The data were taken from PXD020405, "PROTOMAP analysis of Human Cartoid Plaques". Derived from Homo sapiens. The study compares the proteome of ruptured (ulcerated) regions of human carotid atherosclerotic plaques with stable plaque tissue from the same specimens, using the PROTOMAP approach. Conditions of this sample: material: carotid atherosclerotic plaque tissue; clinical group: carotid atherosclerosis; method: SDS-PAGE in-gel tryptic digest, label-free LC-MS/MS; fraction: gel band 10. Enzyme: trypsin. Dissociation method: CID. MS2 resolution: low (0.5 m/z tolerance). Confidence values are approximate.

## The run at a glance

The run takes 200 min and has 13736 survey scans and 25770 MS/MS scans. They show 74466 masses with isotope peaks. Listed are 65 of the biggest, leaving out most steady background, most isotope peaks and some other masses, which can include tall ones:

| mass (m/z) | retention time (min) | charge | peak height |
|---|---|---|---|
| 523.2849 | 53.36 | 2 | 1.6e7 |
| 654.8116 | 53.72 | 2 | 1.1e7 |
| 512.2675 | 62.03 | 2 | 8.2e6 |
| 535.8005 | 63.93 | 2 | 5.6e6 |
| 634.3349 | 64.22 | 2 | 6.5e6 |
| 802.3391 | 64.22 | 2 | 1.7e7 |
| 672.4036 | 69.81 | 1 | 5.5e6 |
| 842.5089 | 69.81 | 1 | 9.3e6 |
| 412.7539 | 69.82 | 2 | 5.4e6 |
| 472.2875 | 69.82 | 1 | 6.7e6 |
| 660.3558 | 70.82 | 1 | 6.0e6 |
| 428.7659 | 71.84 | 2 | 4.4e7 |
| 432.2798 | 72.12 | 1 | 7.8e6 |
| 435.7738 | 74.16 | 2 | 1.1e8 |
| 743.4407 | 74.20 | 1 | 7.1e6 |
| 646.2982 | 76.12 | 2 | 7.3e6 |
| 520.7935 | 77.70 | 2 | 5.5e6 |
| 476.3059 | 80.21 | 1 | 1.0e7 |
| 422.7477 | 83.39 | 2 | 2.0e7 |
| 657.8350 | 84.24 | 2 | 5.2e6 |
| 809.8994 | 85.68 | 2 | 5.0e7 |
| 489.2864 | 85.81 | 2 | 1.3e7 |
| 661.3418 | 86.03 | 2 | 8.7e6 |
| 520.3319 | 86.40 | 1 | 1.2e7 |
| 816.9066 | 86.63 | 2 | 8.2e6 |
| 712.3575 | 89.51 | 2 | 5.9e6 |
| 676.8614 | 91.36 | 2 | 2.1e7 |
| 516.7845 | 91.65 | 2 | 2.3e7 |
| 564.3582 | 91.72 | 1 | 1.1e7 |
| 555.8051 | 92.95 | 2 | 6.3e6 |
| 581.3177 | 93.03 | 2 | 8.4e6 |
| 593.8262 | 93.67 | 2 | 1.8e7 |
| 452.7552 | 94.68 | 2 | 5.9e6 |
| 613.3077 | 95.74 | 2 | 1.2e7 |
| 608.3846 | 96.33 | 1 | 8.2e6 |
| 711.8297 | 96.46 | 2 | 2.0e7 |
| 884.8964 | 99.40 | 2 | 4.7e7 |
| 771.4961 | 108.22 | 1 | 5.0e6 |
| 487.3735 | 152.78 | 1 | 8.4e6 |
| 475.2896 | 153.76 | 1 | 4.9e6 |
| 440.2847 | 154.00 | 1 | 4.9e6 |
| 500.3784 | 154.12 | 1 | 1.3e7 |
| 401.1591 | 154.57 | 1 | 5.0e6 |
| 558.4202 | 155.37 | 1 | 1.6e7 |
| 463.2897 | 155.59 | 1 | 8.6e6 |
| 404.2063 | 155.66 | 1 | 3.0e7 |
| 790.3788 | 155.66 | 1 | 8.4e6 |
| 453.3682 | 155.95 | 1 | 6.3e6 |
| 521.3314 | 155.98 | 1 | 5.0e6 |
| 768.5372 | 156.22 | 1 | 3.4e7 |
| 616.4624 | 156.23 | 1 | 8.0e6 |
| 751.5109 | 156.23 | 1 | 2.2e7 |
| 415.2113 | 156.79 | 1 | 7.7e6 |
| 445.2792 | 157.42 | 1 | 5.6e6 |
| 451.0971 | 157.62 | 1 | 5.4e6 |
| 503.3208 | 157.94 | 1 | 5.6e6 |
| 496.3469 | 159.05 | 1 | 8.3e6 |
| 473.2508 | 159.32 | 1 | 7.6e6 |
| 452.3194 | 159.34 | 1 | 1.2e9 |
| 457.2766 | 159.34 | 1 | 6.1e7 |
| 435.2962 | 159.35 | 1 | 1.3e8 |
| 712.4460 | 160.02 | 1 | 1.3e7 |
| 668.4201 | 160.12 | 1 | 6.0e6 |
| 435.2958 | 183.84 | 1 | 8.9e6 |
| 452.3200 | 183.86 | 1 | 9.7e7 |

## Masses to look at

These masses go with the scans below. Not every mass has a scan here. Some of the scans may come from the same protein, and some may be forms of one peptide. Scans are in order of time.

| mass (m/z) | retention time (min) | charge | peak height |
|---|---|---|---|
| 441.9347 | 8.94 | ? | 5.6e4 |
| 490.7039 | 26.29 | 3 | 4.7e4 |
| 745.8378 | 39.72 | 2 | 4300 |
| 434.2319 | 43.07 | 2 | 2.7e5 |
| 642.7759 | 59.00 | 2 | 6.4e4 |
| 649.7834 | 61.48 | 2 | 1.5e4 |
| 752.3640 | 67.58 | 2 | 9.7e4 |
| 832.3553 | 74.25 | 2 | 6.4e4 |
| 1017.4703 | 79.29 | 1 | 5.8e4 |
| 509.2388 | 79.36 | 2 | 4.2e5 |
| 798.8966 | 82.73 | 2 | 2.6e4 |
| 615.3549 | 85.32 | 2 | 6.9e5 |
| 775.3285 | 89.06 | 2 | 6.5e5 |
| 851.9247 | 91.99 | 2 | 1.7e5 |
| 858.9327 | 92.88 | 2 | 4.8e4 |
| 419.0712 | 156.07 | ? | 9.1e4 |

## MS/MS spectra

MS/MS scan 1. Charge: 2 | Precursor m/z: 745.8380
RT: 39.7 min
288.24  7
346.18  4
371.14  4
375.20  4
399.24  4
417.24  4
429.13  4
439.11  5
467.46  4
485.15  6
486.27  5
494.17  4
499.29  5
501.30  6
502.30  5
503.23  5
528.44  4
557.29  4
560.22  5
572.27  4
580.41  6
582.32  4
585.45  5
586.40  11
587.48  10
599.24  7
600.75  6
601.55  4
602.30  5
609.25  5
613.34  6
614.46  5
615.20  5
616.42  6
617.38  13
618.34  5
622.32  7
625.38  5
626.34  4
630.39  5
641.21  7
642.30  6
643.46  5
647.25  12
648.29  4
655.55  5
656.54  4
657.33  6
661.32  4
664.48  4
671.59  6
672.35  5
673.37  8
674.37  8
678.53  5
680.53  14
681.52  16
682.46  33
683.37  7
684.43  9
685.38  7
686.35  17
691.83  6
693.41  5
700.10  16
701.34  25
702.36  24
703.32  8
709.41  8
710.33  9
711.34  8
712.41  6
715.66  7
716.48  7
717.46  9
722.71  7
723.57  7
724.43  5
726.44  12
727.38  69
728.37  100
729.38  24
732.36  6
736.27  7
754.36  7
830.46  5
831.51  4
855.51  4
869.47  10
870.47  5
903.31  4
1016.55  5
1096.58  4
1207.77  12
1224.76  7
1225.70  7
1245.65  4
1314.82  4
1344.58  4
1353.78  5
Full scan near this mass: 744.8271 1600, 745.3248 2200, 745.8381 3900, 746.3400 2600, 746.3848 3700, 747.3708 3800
Match: unknown

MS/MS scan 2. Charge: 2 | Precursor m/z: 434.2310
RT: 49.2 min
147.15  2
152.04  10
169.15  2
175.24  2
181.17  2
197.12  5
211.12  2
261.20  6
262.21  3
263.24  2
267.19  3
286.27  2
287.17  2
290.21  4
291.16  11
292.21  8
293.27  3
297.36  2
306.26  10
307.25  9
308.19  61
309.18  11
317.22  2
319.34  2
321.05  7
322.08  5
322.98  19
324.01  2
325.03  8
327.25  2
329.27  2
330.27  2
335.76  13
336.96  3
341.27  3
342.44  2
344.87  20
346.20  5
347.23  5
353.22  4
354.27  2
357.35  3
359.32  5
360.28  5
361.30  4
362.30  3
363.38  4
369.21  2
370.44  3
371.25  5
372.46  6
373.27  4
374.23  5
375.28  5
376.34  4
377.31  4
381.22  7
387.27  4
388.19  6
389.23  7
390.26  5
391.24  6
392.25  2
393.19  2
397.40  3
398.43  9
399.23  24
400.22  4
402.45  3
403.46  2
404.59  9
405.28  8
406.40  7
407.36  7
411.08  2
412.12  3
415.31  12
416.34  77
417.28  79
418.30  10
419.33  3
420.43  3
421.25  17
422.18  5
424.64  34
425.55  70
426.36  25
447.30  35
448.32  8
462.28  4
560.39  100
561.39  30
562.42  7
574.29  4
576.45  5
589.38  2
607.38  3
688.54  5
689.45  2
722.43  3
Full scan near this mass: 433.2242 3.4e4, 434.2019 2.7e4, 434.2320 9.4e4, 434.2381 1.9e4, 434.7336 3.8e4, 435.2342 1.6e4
Match: EYKKGDK
ID confidence: fairly high
Other candidates: none found
Fragment ions:
mz,ion
147.15,y1
421.25,b3
422.18,b3 iso1
425.55,precursor-H2O++
447.30,y4
448.32,y4 iso1

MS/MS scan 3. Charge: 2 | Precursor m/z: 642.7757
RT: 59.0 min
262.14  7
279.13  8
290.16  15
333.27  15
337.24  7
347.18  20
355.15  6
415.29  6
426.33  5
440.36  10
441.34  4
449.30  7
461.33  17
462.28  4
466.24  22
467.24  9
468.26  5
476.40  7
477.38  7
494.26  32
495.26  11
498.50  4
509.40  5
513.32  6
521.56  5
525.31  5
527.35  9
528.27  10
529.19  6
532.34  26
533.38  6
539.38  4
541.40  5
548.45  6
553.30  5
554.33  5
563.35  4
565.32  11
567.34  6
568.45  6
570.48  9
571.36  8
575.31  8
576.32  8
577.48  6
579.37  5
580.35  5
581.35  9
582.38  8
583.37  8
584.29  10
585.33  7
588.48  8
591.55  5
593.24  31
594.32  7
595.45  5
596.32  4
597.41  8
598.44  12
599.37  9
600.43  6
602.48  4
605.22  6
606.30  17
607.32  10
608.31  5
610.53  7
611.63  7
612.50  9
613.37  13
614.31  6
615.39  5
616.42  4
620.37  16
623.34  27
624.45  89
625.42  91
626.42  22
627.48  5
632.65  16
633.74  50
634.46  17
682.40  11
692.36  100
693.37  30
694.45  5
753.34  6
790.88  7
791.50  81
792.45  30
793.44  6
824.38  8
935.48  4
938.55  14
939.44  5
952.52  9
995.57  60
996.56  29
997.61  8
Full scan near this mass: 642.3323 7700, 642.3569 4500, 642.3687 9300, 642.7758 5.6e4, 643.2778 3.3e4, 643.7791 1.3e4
Match: C(+57.02)EGFVC(+57.02)AQTGR
ID confidence: high
Other candidates: none found
Fragment ions:
mz,ion
262.14,a2
290.16,b2
333.27,y3
347.18,b3
461.33,y4
462.28,y4 iso1
466.24,a4
494.26,b4
495.26,b4 iso1
532.34,y5
533.38,y5 iso1
565.32,a5
575.31,b5-H2O
593.24,b5
594.32,b5 iso1
633.74,precursor-H2O++
692.36,y6
693.37,y6 iso1
753.34,b6
791.50,y7
792.45,y7 iso1
824.38,b7
935.48,b8-NH3
938.55,y8
939.44,y8 iso1
952.52,b8
995.57,y9
996.56,y9 iso1

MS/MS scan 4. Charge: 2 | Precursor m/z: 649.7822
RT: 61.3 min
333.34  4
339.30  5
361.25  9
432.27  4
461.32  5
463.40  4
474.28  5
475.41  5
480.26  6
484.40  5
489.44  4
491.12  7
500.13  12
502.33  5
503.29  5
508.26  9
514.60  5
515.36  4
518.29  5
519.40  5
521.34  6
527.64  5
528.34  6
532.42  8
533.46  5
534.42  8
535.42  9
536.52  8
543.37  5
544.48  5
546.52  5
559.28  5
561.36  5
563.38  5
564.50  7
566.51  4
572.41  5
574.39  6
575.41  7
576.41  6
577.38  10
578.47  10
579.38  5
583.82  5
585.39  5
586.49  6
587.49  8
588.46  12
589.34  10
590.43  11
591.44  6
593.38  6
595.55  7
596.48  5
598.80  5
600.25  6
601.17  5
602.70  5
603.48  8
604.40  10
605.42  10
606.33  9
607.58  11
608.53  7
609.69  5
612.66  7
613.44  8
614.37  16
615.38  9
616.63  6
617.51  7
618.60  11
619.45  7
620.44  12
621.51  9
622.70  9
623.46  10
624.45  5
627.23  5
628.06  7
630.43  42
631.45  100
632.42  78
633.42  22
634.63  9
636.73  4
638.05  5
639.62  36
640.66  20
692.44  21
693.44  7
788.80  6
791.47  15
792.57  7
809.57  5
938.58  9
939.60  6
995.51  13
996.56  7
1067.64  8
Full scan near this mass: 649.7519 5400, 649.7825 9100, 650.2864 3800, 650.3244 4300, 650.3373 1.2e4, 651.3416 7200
Match: C(+57.02)E(+14.02)GFVC(+57.02)AQTGR
ID confidence: low
Other candidates: none found
Fragment ions:
mz,ion
333.34,y3
361.25,b3
461.32,y4
480.26,a4
508.26,b4
532.42,y5
692.44,y6
693.44,y6 iso1
791.47,y7
792.57,y7 iso1
938.58,y8
939.60,y8 iso1
995.51,y9
996.56,y9 iso1

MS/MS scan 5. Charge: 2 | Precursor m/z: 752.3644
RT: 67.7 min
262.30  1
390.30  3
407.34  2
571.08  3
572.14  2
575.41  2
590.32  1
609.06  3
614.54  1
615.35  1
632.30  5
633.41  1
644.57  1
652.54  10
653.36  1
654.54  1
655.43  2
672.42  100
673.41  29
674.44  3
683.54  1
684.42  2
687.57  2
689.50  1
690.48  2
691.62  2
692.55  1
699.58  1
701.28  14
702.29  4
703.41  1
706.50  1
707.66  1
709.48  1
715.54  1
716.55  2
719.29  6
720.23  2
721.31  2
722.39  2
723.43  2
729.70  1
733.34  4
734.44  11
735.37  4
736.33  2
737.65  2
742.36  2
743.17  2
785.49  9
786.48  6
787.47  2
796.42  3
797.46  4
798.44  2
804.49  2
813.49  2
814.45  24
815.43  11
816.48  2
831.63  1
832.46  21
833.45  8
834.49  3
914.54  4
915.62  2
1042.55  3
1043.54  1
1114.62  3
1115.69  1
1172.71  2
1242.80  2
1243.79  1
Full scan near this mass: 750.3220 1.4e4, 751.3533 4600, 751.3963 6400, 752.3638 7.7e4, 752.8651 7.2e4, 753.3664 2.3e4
Match: SISC(+71.04)QEIPGQQSR
ID confidence: fairly high
Other candidates: none found
Fragment ions:
mz,ion
390.30,y3
575.41,y5
609.06,y10++
652.54,y11++
672.42,y6
673.41,y6 iso1
701.28,b6-H2O
719.29,b6
720.23,b6 iso1
785.49,y7
786.48,y7 iso1
814.45,b7-H2O
832.46,b7
833.45,b7 iso1
914.54,y8
915.62,y8 iso1
1042.55,y9
1043.54,y9 iso1
1114.62,b10
1115.69,b10 iso1
1242.80,b11
1243.79,b11 iso1

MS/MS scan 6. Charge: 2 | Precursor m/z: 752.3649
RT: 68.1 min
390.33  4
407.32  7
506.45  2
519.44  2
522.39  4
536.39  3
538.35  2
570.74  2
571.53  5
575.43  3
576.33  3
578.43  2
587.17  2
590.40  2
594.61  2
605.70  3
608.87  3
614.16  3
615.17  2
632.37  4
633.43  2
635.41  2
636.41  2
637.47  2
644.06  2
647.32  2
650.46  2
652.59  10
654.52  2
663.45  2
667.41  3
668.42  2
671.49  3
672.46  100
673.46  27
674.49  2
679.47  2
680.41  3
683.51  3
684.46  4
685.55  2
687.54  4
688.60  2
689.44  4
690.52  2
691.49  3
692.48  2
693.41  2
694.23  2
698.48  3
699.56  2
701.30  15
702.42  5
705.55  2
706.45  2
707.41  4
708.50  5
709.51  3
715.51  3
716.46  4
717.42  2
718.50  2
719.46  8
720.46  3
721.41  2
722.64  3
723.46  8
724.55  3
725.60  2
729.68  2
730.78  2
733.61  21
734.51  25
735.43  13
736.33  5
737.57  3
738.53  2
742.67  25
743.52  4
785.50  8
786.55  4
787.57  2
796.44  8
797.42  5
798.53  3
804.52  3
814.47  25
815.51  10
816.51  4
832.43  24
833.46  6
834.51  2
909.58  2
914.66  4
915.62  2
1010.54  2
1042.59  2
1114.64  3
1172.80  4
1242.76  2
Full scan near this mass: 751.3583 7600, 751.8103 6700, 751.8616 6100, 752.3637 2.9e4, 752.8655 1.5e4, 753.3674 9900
Same precursor as scan 5 and at about the same time. A modification may sit on another residue here, which would move the fragments between the two sites. Recurring here: scan 5's b7, b10, b11, y3, y5, y6, y7 and y11++.
Match: SISC(+57.02)QE(+14.02)IPGQQSR
ID confidence: medium
Other candidates: none found
Fragment ions:
mz,ion
390.33,y3
575.43,y5
576.33,b5
652.59,y11++
672.46,y6
673.46,y6 iso1
701.30,b6-H2O
719.46,b6
720.46,b6 iso1
785.50,y7
786.55,y7 iso1
814.47,b7-H2O
832.43,b7
833.46,b7 iso1
1114.64,b10
1242.76,b11

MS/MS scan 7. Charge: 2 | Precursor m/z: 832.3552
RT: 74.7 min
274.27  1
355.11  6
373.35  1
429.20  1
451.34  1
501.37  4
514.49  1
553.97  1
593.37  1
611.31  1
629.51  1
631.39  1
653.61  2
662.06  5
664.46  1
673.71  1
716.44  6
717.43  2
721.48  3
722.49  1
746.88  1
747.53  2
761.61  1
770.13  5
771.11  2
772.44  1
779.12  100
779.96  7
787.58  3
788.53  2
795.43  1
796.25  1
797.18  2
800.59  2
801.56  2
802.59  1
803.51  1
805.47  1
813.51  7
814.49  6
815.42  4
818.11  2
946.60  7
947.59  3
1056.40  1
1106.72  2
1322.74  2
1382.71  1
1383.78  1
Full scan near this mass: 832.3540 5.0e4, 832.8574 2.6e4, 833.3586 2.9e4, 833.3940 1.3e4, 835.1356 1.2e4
Match: FSC(+57.02)M(+31.99)C(+57.02)PQGYQVVR
ID confidence: low
Other candidates: none found
Fragment ions:
mz,ion
274.27,y2
373.35,y3
501.37,y4
664.46,y5
721.48,y6
722.49,y6 iso1
946.60,y8
947.59,y8 iso1
1106.72,y9

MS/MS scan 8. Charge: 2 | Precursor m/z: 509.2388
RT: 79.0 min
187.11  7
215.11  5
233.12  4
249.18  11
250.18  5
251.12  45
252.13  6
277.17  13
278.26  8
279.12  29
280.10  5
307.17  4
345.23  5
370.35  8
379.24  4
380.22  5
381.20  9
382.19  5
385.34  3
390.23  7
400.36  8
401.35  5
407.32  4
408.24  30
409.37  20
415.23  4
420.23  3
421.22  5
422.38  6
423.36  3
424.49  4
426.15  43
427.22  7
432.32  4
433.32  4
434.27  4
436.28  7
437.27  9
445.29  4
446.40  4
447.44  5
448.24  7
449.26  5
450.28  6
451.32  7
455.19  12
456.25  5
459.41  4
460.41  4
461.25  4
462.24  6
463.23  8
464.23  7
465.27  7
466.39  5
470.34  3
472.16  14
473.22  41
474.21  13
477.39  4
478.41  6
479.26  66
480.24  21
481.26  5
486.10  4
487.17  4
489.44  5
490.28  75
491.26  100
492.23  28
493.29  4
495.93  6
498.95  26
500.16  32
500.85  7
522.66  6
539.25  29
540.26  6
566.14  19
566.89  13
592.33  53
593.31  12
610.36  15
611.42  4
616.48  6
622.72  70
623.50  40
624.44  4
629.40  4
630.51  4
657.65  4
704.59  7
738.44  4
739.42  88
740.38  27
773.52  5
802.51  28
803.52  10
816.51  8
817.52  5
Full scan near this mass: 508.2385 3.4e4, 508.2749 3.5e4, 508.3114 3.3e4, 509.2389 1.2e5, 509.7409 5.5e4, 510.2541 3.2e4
Match: DYFIATC(+57.02)K
ID confidence: high
Other candidates: none found
Fragment ions:
mz,ion
251.12,a2
279.12,b2
307.17,y2
370.35,y6++
390.23,y3-H2O
408.24,y3
426.15,b3
427.22,b3 iso1
462.24,y4-NH3
479.26,y4
480.24,y4 iso1
500.16,precursor-H2O++
539.25,b4
540.26,b4 iso1
592.33,y5
593.31,y5 iso1
610.36,b5
611.42,b5 iso1
739.42,y6
740.38,y6 iso1

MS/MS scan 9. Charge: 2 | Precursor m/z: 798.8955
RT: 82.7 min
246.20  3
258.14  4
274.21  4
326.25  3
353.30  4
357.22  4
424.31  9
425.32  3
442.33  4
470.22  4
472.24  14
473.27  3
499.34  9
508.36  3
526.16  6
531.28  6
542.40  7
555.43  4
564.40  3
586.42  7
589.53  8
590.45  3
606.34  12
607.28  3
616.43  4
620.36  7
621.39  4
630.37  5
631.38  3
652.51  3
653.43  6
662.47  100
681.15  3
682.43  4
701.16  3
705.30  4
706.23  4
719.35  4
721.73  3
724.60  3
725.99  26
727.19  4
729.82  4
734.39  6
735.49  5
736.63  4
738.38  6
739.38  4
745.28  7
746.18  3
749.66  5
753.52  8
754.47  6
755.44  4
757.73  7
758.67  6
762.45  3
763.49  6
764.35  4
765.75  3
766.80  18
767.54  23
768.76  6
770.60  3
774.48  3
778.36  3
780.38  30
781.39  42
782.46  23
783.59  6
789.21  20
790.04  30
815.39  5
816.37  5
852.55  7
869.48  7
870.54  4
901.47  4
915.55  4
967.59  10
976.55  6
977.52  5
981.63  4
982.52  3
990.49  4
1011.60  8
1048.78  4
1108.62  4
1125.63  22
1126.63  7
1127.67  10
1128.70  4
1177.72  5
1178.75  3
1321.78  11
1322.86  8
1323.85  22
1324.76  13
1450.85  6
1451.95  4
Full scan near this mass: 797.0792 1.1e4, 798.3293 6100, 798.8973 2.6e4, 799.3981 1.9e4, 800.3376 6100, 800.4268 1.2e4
Match: C(+57.02)LPVC(+57.02)GKPVNPVEQ
ID confidence: high
Other candidates: none found
Fragment ions:
mz,ion
246.20,a2
258.14,y2-H2O
274.21,b2
353.30,b3-H2O
357.22,y3-H2O
442.33,a4
470.22,b4
472.24,y4
473.27,y4 iso1
586.42,y5
630.37,b5
662.47,y12++
725.99,b13++
782.46,y7
783.59,y7 iso1
790.04,precursor-H2O++
815.39,b7
967.59,y9
1011.60,b9
1108.62,b10-NH3
1125.63,b10
1126.63,b10 iso1
1127.67,y10
1128.70,y10 iso1
1321.78,b12
1322.86,b12 iso1
1323.85,y12
1324.76,y12 iso1
1450.85,b13
1451.95,b13 iso1

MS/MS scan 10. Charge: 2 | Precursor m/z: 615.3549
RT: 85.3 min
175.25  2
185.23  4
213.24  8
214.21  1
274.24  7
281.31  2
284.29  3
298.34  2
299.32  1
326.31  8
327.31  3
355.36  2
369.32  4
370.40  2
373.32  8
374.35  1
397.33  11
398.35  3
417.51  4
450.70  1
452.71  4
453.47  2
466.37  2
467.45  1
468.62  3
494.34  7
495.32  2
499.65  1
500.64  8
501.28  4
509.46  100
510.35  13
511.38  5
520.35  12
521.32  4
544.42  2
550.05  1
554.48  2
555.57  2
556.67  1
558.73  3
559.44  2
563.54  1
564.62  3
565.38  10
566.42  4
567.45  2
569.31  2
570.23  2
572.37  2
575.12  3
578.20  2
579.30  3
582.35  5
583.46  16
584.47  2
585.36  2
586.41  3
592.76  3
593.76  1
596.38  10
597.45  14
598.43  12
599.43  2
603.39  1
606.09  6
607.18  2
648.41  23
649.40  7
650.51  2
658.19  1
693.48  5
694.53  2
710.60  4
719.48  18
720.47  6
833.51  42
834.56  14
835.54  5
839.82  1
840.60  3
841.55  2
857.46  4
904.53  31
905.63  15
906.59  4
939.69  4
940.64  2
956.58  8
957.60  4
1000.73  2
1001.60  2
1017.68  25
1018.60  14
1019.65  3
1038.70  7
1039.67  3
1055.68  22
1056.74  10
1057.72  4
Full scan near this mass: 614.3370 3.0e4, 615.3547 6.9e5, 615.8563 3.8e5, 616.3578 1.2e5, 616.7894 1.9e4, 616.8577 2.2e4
Match: LVLGQM(+15.99)VQAVR
ID confidence: high
Other candidates: none found
Fragment ions:
mz,ion
175.25,y1
185.23,a2
213.24,b2
274.24,y2
326.31,b3
355.36,a4
494.34,b5-NH3
495.32,b5-NH3 iso1
509.46,y9++
572.37,y5
719.48,y6
720.47,y6 iso1
904.53,y8
905.63,y8 iso1
956.58,b9
957.60,b9 iso1
1017.68,y9
1018.60,y9 iso1
1038.70,b10-NH3
1039.67,b10-NH3 iso1
1055.68,b10
1056.74,b10 iso1

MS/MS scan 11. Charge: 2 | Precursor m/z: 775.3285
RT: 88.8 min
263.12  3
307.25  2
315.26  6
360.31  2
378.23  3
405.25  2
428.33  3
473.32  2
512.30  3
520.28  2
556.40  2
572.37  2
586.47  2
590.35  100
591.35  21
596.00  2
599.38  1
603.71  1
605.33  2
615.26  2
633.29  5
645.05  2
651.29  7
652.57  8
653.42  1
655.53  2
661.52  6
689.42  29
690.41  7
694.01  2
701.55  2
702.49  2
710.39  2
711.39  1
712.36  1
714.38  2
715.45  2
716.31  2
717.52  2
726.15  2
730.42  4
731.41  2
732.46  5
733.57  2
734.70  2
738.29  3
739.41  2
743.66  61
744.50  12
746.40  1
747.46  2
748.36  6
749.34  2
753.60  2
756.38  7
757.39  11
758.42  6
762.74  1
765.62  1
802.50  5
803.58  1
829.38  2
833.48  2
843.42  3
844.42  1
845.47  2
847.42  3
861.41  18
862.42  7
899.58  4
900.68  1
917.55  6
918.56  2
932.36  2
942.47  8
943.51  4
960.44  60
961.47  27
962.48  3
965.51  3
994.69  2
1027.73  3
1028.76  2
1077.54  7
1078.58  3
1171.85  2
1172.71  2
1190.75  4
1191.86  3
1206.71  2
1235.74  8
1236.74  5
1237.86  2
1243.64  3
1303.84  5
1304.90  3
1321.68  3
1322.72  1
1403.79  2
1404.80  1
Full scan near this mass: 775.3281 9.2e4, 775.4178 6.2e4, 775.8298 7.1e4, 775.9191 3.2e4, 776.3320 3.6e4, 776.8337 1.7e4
Match: DIDEC(+57.02)DIVPDAC(+57.02)K
ID confidence: high
Other candidates: none found
Fragment ions:
mz,ion
378.23,y3
473.32,b4
572.37,y5-H2O
590.35,y5
591.35,y5 iso1
633.29,b5
661.52,y11++
689.42,y6
690.41,y6 iso1
730.42,b6-H2O
731.41,b6-H2O iso1
748.36,b6
749.34,b6 iso1
802.50,y7
803.58,y7 iso1
843.42,b7-H2O
844.42,b7-H2O iso1
861.41,b7
862.42,b7 iso1
899.58,y8-H2O
900.68,y8-H2O iso1
917.55,y8
918.56,y8 iso1
942.47,b8-H2O
943.51,b8-H2O iso1
960.44,b8
961.47,b8 iso1
1077.54,y9
1078.58,y9 iso1
1243.64,b11
1321.68,y11
1322.72,y11 iso1

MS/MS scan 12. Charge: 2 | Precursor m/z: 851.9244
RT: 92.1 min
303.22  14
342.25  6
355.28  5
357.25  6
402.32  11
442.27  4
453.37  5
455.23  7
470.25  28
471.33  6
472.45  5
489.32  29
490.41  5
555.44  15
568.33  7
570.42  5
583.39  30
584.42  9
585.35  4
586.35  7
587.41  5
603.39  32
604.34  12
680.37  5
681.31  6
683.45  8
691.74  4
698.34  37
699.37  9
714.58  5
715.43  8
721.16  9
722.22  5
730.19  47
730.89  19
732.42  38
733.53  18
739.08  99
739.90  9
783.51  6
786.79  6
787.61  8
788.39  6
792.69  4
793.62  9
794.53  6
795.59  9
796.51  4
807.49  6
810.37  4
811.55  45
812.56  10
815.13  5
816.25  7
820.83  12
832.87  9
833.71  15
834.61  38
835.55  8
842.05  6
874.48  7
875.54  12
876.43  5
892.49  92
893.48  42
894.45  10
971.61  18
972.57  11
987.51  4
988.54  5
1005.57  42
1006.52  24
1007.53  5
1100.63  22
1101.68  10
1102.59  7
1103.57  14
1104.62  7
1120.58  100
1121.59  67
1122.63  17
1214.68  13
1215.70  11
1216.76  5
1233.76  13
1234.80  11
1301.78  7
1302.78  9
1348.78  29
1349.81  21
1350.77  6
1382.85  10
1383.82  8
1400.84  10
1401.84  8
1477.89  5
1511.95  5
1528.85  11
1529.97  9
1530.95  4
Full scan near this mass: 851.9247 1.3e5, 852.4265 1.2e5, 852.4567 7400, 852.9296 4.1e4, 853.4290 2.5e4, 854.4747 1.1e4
Match: IIQDIDLC(+57.02)ENSVQR
ID confidence: high
Other candidates: none found
Fragment ions:
mz,ion
303.22,y2
355.28,b3
402.32,y3
442.27,a4
453.37,b4-NH3
470.25,b4
489.32,y4
490.41,y4 iso1
555.44,a5
583.39,b5
584.42,b5 iso1
586.35,y5-NH3
603.39,y5
604.34,y5 iso1
680.37,b6-H2O
698.34,b6
699.37,b6 iso1
715.43,y6-NH3
732.42,y6
733.53,y6 iso1
739.08,y12++
783.51,a7
795.59,y13++
811.55,b7
812.56,b7 iso1
874.48,y7-H2O
892.49,y7
893.48,y7 iso1
971.61,b8
972.57,b8 iso1
987.51,y8-H2O
988.54,y8-NH3
1005.57,y8
1006.52,y8 iso1
1100.63,b9
1101.68,b9 iso1
1103.57,y9-NH3
1104.62,y9-NH3 iso1
1120.58,y9
1121.59,y9 iso1
1214.68,b10
1215.70,b10 iso1
1233.76,y10
1234.80,y10 iso1
1301.78,b11
1348.78,y11
1349.81,y11 iso1
1400.84,b12
1401.84,b12 iso1
1528.85,b13
1529.97,b13 iso1

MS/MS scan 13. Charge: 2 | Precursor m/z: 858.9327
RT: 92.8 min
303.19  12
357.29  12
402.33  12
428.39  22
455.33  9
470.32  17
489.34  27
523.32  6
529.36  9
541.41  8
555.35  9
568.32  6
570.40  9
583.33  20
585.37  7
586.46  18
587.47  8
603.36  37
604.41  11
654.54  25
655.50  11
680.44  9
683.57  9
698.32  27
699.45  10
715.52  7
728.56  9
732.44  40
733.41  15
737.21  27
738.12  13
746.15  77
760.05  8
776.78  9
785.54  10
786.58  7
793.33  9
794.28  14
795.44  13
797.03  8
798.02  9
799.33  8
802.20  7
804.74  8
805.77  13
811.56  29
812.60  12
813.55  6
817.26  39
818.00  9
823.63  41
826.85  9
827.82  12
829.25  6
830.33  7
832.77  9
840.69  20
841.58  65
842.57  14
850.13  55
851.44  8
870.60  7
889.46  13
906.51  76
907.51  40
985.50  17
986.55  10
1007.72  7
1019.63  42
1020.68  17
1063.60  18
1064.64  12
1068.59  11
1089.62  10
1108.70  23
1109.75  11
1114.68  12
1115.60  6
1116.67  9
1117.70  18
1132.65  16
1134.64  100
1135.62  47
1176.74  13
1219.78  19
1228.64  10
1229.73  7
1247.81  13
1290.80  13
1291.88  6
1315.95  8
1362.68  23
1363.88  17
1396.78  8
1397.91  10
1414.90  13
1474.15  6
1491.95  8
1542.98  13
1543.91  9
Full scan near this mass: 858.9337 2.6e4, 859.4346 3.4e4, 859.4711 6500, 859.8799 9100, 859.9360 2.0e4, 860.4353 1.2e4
Against scan 12, the neutral mass is about 14.02 Da heavier. Recurring here: scan 12's b5, b6, b7, y2, y3, y4, y5 and y6. Shifted by that mass: scan 12's b8 to 985.50, b9 to 1114.68, b10 to 1228.64, b12 to 1414.90, y7 to 906.51.
Match: IIQDIDLC(+71.04)ENSVQR
ID confidence: fairly high
Other candidates: none found
Fragment ions:
mz,ion
303.19,y2
402.33,y3
470.32,b4
489.34,y4
555.35,a5
583.33,b5
585.37,y5-H2O
603.36,y5
604.41,y5 iso1
680.44,b6-H2O
698.32,b6
699.45,b6 iso1
715.52,y6-NH3
732.44,y6
733.41,y6 iso1
746.15,y12++
811.56,b7
812.60,b7 iso1
850.13,precursor-H2O++
889.46,y7-NH3
906.51,y7
907.51,y7 iso1
985.50,b8
986.55,b8 iso1
1019.63,y8
1020.68,y8 iso1
1114.68,b9
1115.60,b9 iso1
1134.64,y9
1135.62,y9 iso1
1228.64,b10
1247.81,y10
1362.68,y11
1363.88,y11 iso1
1396.78,b12-H2O
1414.90,b12

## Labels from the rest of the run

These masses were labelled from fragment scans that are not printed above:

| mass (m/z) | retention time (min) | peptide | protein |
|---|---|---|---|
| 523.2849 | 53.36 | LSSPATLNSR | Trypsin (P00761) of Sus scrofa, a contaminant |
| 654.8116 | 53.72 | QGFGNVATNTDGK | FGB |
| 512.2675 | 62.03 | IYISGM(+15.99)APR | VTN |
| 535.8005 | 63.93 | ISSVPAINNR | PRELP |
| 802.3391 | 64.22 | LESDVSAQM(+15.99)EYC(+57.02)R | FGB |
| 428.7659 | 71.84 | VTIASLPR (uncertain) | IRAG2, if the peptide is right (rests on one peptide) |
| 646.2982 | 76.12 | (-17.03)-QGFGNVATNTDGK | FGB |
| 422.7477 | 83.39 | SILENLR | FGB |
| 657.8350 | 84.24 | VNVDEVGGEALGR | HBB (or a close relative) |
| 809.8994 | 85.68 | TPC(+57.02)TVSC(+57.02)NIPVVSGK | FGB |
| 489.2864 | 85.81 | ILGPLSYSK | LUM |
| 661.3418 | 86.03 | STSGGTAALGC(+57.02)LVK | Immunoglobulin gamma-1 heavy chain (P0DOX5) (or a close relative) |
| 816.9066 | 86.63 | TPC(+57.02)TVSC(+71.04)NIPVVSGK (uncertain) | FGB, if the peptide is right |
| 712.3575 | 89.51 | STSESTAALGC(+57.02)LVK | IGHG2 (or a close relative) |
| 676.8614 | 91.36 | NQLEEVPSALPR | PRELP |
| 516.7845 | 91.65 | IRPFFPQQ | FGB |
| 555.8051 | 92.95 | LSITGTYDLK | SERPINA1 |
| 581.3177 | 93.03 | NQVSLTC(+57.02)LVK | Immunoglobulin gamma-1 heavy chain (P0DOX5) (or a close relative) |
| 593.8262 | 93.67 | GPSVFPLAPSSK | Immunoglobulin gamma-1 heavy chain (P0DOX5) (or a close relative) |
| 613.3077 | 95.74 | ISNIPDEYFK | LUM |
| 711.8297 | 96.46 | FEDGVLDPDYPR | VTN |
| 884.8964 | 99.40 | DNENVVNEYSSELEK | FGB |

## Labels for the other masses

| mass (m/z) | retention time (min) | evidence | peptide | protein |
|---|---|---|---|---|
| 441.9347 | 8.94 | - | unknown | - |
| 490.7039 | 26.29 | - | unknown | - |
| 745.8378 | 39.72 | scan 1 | unknown | - |
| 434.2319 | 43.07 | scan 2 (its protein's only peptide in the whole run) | EYKKGDK | RNF217 (rests on one peptide) |
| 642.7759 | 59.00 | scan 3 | C(+57.02)EGFVC(+57.02)AQTGR | C8B |
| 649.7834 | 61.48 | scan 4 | C(+57.02)E(+14.02)GFVC(+57.02)AQTGR (only a guess) | C8B, if the peptide is right |
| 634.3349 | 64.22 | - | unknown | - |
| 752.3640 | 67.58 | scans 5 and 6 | SISC(+71.04)QEIPGQQSR | CFP |
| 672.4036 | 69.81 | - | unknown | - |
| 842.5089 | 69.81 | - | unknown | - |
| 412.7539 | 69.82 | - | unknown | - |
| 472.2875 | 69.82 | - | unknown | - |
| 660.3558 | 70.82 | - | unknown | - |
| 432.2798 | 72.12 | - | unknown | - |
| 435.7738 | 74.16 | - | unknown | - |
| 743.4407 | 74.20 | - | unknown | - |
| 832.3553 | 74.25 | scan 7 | FSC(+57.02)M(+31.99)C(+57.02)PQGYQVVR (only a guess) | EFEMP1, if the peptide is right |
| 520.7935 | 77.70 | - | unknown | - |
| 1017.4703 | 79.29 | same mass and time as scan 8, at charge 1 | DYFIATC(+57.02)K | C1R |
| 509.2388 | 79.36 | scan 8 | DYFIATC(+57.02)K | C1R |
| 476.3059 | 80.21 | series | probably a PEG-type polymer or detergent, one of a series 44.026 Da apart in neutral mass | - |
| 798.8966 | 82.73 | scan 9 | C(+57.02)LPVC(+57.02)GKPVNPVEQ | C1R |
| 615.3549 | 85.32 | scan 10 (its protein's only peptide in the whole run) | LVLGQM(+15.99)VQAVR | Putative uncharacterized protein LOC100129027 (Q6AWC8) (rests on one peptide) |
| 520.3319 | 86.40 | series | probably a PEG-type polymer or detergent, one of a series 44.026 Da apart in neutral mass | - |
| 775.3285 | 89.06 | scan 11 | DIDEC(+57.02)DIVPDAC(+57.02)K | EFEMP1 |
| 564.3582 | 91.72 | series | probably a PEG-type polymer or detergent, one of a series 44.026 Da apart in neutral mass | - |
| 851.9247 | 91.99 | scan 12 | IIQDIDLC(+57.02)ENSVQR | TNFRSF11B |
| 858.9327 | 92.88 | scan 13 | IIQDIDLC(+71.04)ENSVQR | TNFRSF11B |
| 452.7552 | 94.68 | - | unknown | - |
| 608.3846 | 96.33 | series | probably a PEG-type polymer or detergent, one of a series 44.026 Da apart in neutral mass | - |
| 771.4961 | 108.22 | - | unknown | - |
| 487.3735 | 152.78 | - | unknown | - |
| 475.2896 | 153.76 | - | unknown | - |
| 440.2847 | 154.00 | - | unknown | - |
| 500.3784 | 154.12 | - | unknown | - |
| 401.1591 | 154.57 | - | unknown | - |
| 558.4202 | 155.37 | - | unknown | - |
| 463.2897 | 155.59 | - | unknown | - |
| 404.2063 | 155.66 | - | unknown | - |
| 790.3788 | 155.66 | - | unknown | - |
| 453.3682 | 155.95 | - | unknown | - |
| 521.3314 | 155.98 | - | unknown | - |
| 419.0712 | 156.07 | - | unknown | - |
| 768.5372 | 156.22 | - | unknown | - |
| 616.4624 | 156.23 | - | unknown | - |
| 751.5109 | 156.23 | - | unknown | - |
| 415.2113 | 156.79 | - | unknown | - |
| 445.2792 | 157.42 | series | probably a PEG-type polymer or detergent, one of a series 44.026 Da apart in neutral mass | - |
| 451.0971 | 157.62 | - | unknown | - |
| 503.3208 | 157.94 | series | probably a PEG-type polymer or detergent, one of a series 44.026 Da apart in neutral mass | - |
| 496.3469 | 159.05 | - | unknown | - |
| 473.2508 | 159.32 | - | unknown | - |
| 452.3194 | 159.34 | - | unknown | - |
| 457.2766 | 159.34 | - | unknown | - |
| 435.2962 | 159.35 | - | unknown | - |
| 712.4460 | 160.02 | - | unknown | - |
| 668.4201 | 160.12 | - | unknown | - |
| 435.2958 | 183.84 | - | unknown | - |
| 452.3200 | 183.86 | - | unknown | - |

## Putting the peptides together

- Scans 8 and 9: 2 peptides of Complement C1r subcomponent (C1R, P00736). These scans cover residues 332-339 and 447-460 of its 705 residues.